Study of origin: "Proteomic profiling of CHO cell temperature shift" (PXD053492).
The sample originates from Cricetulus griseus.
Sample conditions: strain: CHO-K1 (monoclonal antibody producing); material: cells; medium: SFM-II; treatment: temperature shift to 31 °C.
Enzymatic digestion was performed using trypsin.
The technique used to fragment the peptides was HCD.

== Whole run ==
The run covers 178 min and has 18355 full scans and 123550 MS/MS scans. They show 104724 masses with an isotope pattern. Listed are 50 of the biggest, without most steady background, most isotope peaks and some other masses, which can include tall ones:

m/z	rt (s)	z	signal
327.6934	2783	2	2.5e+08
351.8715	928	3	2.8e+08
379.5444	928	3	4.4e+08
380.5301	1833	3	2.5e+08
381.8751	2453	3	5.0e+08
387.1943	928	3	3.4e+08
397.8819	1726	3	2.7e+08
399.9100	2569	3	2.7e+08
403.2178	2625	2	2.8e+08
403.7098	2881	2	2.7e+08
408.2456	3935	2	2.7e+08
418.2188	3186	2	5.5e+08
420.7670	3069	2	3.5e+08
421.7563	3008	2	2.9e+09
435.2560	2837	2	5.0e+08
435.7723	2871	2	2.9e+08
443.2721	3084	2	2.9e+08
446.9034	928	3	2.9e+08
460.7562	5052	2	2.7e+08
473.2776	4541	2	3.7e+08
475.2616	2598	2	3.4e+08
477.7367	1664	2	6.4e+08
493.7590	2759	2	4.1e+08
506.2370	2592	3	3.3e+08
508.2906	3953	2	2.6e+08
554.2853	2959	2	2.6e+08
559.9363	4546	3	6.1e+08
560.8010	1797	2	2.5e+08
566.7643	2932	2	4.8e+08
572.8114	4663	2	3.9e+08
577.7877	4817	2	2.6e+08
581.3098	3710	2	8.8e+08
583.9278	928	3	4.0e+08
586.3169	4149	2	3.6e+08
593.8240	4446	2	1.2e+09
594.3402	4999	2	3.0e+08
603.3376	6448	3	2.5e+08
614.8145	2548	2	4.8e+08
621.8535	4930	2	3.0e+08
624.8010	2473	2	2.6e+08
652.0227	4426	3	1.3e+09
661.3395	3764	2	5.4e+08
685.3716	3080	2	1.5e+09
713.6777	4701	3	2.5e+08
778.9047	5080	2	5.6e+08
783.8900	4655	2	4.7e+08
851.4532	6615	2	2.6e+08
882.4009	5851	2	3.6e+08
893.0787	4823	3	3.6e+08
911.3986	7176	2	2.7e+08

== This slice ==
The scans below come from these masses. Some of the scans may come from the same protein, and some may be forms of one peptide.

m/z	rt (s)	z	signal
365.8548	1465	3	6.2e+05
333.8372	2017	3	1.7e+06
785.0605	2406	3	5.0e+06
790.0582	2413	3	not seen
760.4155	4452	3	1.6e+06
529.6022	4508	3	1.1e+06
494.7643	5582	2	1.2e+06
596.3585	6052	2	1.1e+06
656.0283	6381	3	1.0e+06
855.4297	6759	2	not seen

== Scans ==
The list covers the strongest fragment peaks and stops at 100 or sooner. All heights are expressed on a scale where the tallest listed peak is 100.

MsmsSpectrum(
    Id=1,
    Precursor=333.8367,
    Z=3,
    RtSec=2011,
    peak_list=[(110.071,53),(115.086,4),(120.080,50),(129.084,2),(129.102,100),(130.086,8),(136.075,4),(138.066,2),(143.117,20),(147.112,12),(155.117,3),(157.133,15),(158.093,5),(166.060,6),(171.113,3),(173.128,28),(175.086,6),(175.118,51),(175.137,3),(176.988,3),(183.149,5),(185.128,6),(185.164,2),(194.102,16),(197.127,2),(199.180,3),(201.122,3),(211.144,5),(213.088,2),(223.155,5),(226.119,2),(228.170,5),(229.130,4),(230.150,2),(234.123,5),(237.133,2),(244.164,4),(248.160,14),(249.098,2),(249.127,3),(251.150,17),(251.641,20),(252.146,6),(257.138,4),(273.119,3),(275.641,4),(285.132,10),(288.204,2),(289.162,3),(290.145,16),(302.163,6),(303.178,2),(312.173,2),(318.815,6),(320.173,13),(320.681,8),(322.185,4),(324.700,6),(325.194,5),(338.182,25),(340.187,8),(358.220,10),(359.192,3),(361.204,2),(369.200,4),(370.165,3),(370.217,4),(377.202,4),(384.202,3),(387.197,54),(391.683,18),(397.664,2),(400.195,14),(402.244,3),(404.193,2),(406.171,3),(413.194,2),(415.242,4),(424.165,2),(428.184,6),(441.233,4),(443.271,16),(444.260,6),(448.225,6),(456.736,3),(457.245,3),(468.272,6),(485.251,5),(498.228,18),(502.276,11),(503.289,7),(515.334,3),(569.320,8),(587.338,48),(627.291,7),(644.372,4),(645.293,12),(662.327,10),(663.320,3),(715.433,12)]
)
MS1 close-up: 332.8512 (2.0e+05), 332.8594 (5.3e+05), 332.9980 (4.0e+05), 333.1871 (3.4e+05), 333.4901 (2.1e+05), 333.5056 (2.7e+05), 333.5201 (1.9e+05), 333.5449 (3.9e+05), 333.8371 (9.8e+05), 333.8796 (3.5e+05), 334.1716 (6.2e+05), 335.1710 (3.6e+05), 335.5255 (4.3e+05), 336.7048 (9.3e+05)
Assignments: 110.071 is H immonium | 120.080 is F immonium | 158.093 is y1-NH3 | 173.128 is a2 | 175.118 is y1 | 194.102 is y3++ | 201.122 is b2 | 213.088 is int. PD | 223.155 is int. LH-CO | 226.119 is int. QP | 234.123 is b4-H2O++ | 249.127 is y4-H2O++ | 251.150 is int. LH | 257.138 is int. HF-CO | 273.119 is y2-NH3 | 285.132 is int. HF | 290.145 is y2 | 320.173 is b3-H2O | 338.182 is b3 | 387.197 is y3 | 391.683 is y6-NH3++ | 400.195 is y6++ | 404.193 is b7-H2O++ | 413.194 is b7++ | 448.225 is y7-NH3++ | 456.736 is y7++ | 485.251 is b4 | 498.228 is y4-NH3 | 645.293 is y5-NH3 | 662.327 is y5
Top candidate: SLHFQPDR - 99%
Protein: Scavenger receptor class B member 1 (SCARB1, Q60417)

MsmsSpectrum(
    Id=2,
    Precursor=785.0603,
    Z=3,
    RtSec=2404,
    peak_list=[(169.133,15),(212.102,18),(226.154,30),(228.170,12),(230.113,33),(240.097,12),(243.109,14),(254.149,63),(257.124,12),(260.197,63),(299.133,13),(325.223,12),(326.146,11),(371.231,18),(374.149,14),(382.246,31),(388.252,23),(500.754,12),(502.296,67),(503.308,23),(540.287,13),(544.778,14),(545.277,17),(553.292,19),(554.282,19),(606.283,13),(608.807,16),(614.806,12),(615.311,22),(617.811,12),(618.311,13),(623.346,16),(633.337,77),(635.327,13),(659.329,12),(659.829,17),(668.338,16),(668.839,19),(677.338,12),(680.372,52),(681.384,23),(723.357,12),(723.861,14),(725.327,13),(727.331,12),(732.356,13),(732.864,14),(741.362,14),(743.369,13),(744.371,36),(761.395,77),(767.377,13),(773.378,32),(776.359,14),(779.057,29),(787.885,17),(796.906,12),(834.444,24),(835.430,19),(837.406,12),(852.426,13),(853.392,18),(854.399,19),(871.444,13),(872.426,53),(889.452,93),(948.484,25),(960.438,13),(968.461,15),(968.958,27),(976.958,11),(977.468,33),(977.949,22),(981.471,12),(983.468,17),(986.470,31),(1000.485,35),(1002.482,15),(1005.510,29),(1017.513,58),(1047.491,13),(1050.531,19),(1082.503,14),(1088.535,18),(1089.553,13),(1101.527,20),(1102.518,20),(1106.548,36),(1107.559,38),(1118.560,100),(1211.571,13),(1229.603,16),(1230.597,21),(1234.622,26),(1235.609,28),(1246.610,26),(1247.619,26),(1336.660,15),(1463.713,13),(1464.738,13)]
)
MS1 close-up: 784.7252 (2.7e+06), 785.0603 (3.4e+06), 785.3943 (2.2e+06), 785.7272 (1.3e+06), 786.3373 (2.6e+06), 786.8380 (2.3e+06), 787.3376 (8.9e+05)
Assignments: 212.102 is int. GGP | 226.154 is a3 | 228.170 is int. VK | 230.113 is int. TQ | 243.109 is int. NQ | 254.149 is b3 | 257.124 is int. QQ | 260.197 is y2 | 299.133 is int. PSGG | 325.223 is int. PVK | 326.146 is int. PGGGG | 371.231 is y3-NH3 | 374.149 is int. QMN | 382.246 is b4 | 388.252 is y3 | 500.754 is y8-NH3++ | 502.296 is y4 | 544.778 is b14-H2O++ | 545.277 is b14-H2O++ 13C | 608.807 is b15-H2O++ | 614.806 is y10-H2O++ | 615.311 is y10-H2O++ 13C | 617.811 is b15++ | 618.311 is b15++ 13C | 623.346 is b7 | 633.337 is y5 | 659.329 is b16-H2O++ | 659.829 is b16-NH3++ | 668.338 is b16++ | 668.839 is b16++ 13C | 680.372 is b8 | 723.357 is b17-H2O++ | 723.861 is b17-NH3++ | 732.356 is b17++ | 732.864 is b17++ 13C | 744.371 is y6-NH3 | 761.395 is y6 | 779.057 is precursor-NH3+++ | 787.885 is b18-NH3++ | 834.444 is b10 | 872.426 is y7-NH3 | 889.452 is y7 | 948.484 is b12 | 976.958 is y20-H2O++ | 977.468 is y20-NH3++ | 1000.485 is y8-NH3 | 1005.510 is b13 | 1017.513 is y8 | 1088.535 is b14-H2O | 1101.527 is y9-NH3 | 1106.548 is b14 | 1107.559 is b14 13C | 1118.560 is y9 | 1229.603 is y10-NH3 | 1230.597 is y10-NH3 13C | 1234.622 is b15 | 1246.610 is y10 | 1247.619 is y10 13C | 1463.713 is b17
Top candidate: GPVKPSGGPGGGGTQTQQQMNQLK with an M+1 precursor - 90%
Protein: Probable ATP-dependent RNA helicase DDX6 (Ddx6, G3I5T3)

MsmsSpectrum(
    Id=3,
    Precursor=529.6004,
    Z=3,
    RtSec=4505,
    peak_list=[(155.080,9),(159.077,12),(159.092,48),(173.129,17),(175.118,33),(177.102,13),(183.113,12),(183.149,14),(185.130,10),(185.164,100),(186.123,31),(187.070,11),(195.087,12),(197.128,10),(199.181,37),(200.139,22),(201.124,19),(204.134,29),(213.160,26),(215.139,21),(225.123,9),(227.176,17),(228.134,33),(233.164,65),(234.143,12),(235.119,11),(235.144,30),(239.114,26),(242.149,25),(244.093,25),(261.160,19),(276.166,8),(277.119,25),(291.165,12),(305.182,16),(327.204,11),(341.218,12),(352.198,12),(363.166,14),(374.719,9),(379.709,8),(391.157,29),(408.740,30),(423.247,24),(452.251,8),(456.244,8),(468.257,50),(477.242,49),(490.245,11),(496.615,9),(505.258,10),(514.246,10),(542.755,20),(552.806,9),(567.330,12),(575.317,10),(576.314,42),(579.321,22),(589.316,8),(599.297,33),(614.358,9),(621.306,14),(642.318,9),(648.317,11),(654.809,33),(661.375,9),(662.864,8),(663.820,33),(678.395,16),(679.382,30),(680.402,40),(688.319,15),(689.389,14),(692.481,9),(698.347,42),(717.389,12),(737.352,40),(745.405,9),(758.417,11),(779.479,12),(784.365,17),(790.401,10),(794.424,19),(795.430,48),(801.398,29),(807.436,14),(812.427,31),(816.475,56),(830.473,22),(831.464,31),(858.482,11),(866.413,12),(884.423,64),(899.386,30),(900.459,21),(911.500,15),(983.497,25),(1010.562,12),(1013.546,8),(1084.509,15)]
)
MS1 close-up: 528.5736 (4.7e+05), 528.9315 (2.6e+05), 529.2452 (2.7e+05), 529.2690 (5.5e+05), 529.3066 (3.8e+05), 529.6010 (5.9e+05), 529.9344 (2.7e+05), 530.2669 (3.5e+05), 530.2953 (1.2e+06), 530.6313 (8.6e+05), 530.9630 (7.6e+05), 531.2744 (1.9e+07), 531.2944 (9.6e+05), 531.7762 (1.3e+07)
Assignments: 186.123 is y2-H2O | 204.134 is y2 | 233.164 is a2 | 261.160 is b2 | 305.182 is y3 | 514.246 is y9++ | 542.755 is y10++ | 599.297 is y11++ | 621.306 is y6 | 654.809 is y12-H2O++ | 663.820 is y12++ | 737.352 is y13++ | 784.365 is y7 | 899.386 is y8 | 1084.509 is y10
Top candidate: LFELGKDYMNATGK - 99%
Protein: Nicotinamide-nucleotide adenylyltransferase (Nmnat1, A0A9J7K2S8)

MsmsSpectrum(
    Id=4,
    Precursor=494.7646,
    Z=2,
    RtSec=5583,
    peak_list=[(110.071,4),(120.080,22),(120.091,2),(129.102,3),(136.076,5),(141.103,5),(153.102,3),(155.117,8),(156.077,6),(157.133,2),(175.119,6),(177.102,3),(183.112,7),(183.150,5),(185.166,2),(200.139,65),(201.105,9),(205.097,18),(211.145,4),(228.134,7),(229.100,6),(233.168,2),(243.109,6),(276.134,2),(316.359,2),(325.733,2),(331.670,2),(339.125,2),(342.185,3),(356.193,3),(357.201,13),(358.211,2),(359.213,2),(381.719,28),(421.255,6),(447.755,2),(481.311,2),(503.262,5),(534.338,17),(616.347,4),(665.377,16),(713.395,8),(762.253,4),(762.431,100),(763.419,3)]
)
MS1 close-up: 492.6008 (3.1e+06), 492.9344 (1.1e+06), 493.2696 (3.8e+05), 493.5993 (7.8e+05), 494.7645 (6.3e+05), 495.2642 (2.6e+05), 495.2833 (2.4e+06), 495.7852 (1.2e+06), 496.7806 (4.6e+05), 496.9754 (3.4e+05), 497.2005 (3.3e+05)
Assignments: 110.071 is H immonium | 120.080 is F immonium | 156.077 is y1 | 177.102 is a2 | 205.097 is b2 | 243.109 is y2 | 276.134 is b3 | 356.193 is y3 | 357.201 is y6++ | 358.211 is int. PLF | 503.262 is y4 | 616.347 is y5 | 713.395 is y6
Top candidate: FGAPLFLSH - 99%
Protein: Scavenger receptor class B member 1 (SCARB1, Q60417)

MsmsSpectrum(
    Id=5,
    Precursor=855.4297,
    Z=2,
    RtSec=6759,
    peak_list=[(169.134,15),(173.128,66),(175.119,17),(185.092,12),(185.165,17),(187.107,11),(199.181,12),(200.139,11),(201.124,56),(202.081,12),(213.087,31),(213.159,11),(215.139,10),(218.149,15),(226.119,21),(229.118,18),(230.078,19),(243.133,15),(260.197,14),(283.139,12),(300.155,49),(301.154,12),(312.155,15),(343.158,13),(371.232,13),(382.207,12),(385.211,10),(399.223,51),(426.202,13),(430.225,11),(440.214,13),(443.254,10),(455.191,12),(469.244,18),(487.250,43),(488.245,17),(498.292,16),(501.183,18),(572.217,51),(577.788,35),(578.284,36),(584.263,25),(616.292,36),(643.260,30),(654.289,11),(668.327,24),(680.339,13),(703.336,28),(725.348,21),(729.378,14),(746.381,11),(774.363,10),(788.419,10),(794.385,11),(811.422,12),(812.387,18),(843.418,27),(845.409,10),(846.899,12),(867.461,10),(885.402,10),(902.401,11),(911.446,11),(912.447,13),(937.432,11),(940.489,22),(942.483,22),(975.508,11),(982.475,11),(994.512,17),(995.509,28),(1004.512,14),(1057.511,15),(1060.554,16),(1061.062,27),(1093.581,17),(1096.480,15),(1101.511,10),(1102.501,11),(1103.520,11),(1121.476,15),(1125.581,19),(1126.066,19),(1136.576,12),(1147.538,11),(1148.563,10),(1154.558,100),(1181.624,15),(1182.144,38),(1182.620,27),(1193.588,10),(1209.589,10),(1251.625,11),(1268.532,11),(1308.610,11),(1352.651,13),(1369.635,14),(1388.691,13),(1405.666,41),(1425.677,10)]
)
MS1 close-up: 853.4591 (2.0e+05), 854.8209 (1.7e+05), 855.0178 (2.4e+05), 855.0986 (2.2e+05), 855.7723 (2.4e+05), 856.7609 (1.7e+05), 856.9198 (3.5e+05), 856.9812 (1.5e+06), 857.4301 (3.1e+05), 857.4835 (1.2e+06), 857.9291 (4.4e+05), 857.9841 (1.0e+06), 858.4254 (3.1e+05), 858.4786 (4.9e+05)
Assignments: nothing assigned
Top candidate: no peptide assigned
Part of the spectrum fits: ADIVVSGPQVDIDVPDVNIEGPDAK, 3+, precursor 854.77. Ions: 218.149 is y2 | 300.155 is b3 | 399.223 is b4 | 487.250 is y5 | 498.292 is b5 | 616.292 is y6 | 729.378 is y7 | 843.418 is y8 | 867.461 is b9 | 942.483 is y9 | 1057.511 is y10

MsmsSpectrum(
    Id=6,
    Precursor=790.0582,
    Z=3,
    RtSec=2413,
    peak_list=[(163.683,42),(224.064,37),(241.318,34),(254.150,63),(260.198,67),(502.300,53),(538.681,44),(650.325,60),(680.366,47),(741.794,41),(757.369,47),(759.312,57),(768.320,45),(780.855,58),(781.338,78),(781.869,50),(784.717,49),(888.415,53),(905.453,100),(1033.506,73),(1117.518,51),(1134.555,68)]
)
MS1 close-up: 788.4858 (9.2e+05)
Assignments: 254.150 is b3 | 260.198 is y2 | 502.300 is y4 | 680.366 is b8 | 888.415 is y7-NH3 | 905.453 is y7 | 1033.506 is y8 | 1117.518 is y9-NH3 | 1134.555 is y9
Top candidate: GPVKPSGGPGGGGTQTQQQM[Oxidation]NQLK - 90%
Protein: Probable ATP-dependent RNA helicase DDX6 (Ddx6, G3I5T3)

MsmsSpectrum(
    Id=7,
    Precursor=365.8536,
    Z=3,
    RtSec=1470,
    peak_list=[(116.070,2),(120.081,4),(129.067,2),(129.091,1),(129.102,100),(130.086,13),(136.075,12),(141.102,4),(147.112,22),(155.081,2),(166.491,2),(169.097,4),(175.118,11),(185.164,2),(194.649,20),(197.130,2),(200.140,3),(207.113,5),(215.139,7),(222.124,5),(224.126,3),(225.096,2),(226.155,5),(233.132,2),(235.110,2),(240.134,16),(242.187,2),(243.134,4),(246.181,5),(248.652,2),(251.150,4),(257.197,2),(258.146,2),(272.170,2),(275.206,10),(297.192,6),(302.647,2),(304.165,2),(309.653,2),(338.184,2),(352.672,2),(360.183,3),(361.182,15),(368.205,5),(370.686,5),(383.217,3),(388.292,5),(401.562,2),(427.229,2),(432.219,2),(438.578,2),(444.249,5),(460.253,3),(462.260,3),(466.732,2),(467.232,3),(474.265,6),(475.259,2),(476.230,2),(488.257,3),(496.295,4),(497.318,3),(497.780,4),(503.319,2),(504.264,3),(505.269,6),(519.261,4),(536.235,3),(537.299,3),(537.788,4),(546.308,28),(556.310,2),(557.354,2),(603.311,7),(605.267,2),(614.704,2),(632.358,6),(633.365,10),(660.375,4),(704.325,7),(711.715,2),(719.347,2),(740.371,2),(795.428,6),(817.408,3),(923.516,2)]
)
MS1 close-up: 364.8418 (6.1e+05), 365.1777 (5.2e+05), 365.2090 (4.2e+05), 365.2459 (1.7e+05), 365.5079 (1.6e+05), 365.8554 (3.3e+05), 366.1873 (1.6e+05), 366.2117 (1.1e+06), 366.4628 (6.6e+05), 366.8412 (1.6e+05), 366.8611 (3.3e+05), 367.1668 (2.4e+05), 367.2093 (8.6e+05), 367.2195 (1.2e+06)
Assignments: 175.118 is y1 | 225.096 is b2-H2O | 302.647 is b5-H2O++ | 338.184 is b3-H2O | 360.183 is precursor-NH3+++ | 361.182 is y3 | 370.686 is y6++ | 427.229 is y7++ | 474.265 is y4 | 603.311 is y5 | 605.267 is b5-NH3 | 740.371 is y6
Top candidate: QNLHEIGER - 90%
Protein: Periphilin-1 isoform X10 (Pphln1, A0A9J7F9B7)
Another precursor seems to contribute: LEKPAKYEDIKK, 4+, precursor 366.21. Ions: 147.112 is y1 | 243.134 is b2 | 275.206 is y2 | 388.292 is y3 | 503.319 is y4 | 632.358 is y5 | 795.428 is y6 | 923.516 is y7

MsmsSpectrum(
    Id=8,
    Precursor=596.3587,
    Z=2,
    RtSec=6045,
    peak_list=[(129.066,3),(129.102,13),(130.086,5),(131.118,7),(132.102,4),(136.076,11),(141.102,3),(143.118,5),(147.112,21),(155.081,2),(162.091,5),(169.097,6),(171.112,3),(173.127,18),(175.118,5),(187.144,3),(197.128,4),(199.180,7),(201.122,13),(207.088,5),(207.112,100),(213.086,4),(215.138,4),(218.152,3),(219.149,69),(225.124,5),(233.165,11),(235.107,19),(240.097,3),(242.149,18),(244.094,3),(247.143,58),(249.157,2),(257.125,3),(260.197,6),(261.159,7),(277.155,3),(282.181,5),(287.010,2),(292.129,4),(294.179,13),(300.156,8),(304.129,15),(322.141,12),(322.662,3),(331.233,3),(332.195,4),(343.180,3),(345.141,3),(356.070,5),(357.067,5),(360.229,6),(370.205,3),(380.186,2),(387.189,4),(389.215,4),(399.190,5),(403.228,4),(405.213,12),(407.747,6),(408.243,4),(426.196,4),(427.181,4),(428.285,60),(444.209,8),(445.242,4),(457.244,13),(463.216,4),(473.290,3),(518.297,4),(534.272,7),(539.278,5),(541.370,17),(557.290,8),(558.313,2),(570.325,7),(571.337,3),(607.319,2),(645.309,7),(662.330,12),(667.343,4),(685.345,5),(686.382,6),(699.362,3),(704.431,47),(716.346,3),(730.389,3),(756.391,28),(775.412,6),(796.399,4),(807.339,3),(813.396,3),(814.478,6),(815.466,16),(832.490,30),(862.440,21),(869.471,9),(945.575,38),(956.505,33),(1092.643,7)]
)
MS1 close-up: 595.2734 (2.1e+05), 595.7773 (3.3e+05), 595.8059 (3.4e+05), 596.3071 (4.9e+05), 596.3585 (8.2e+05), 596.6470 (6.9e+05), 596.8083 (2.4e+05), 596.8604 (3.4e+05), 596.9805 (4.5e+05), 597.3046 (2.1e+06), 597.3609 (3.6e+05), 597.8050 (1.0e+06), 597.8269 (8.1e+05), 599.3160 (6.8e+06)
Assignments: 129.102 is y1-H2O | 130.086 is y1-NH3 | 136.076 is Y immonium | 147.112 is y1 | 219.149 is a2 | 247.143 is b2 | 260.197 is y2 | 282.181 is int. LPA | 331.233 is y3 | 360.229 is b3 | 389.215 is int. FLQ | 405.213 is int. LQY | 428.285 is y4 | 445.242 is int. YLPA | 473.290 is y8++ | 518.297 is int. LQYL | 541.370 is y5 | 704.431 is y6 | 815.466 is y7-NH3 | 832.490 is y7 | 945.575 is y8 | 1092.643 is y9
Top candidate: VFLQYLPAIK - 99%
Protein: G protein subunit alpha 13 (GNA13, Q3HR08)
Another precursor seems to contribute: SFSLGEIYFK, 2+, precursor 595.81. Ions: 235.107 is b2 | 294.179 is y2 | 322.141 is b3 | 457.244 is y3 | 570.325 is y4 | 756.391 is y6 | 869.471 is y7 | 956.505 is y8

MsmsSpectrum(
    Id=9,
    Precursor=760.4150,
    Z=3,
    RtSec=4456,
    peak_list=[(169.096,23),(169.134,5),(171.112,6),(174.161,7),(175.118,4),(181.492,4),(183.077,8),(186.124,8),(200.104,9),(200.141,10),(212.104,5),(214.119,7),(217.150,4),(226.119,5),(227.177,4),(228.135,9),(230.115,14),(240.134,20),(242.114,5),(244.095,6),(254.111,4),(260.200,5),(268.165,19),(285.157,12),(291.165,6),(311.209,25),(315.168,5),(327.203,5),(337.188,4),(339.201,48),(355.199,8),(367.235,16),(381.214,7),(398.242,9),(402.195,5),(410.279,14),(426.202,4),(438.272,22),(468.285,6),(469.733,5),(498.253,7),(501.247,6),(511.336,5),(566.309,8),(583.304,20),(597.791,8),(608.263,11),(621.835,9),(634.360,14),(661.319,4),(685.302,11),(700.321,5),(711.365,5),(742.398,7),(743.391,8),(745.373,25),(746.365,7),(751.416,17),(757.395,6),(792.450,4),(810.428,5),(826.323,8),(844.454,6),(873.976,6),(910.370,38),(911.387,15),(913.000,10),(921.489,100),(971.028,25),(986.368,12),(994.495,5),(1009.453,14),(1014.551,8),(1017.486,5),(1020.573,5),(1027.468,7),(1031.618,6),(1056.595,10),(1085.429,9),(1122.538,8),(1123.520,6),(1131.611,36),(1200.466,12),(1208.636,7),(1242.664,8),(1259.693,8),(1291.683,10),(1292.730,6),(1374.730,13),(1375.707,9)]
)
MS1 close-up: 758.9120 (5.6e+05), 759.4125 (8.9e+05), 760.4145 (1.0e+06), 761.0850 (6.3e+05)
Assignments: 169.096 is b2 | 240.134 is b3 | 242.114 is int. PGS | 260.200 is y2 | 268.165 is int. PAV | 311.209 is a4 | 339.201 is b4 | 355.199 is int. PGSL | 367.235 is int. PAVV | 410.279 is a5 | 438.272 is b5 | 566.309 is y10++ | 583.304 is int. PGSLID | 621.835 is y11-NH3++ | 634.360 is y5 | 792.450 is b9 | 844.454 is y15++ | 921.489 is y17++ | 971.028 is y18++ | 1020.573 is b11 | 1131.611 is y10 | 1242.664 is y11-NH3 | 1259.693 is y11
Top candidate: APAVVPGSLIDQPSGQKPNYIK - 90%
Protein: Protein SEC13 homolog (Sec13, G3GX44)

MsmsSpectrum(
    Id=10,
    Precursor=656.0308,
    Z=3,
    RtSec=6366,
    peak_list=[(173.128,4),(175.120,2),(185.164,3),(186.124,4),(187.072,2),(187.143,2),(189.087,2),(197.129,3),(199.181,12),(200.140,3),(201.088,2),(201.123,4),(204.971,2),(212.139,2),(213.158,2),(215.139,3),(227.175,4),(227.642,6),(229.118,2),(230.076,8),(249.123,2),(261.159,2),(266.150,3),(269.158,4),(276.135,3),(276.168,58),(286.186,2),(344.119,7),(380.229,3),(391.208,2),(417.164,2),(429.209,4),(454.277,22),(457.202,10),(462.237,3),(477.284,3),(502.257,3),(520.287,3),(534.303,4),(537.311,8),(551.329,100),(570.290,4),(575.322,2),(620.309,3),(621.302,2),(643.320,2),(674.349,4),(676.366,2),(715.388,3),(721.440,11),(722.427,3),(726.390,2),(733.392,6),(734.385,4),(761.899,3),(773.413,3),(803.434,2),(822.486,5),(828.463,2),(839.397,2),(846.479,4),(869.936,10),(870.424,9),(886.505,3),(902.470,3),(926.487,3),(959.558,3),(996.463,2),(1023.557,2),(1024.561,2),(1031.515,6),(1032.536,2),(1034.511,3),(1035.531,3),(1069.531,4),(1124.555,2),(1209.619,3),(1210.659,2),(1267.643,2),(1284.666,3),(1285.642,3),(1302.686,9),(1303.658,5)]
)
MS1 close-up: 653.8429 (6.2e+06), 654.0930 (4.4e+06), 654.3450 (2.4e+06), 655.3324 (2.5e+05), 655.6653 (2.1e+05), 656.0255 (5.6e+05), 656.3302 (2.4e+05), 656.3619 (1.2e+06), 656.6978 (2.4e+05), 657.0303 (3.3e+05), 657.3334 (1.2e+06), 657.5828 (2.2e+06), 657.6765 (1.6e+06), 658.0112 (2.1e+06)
Assignments: nothing assigned
Top candidate: no confident match

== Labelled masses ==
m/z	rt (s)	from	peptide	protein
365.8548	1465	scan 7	QNLHEIGER	Pphln1
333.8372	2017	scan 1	SLHFQPDR	SCARB1
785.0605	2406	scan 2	GPVKPSGGPGGGGTQTQQQMNQLK with an M+1 precursor	Ddx6
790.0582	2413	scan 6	GPVKPSGGPGGGGTQTQQQM[Oxidation]NQLK	Ddx6
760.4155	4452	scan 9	APAVVPGSLIDQPSGQKPNYIK	Sec13
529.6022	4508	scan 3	LFELGKDYMNATGK	Nmnat1
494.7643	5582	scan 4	FGAPLFLSH	SCARB1
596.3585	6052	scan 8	VFLQYLPAIK	GNA13
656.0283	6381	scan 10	unknown	-
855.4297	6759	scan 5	unknown	-

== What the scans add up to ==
- Scans 1 and 4: 2 peptides of Scavenger receptor class B member 1 (SCARB1, Q60417). These scans cover residues 118-125 and 336-344 of its 509 residues.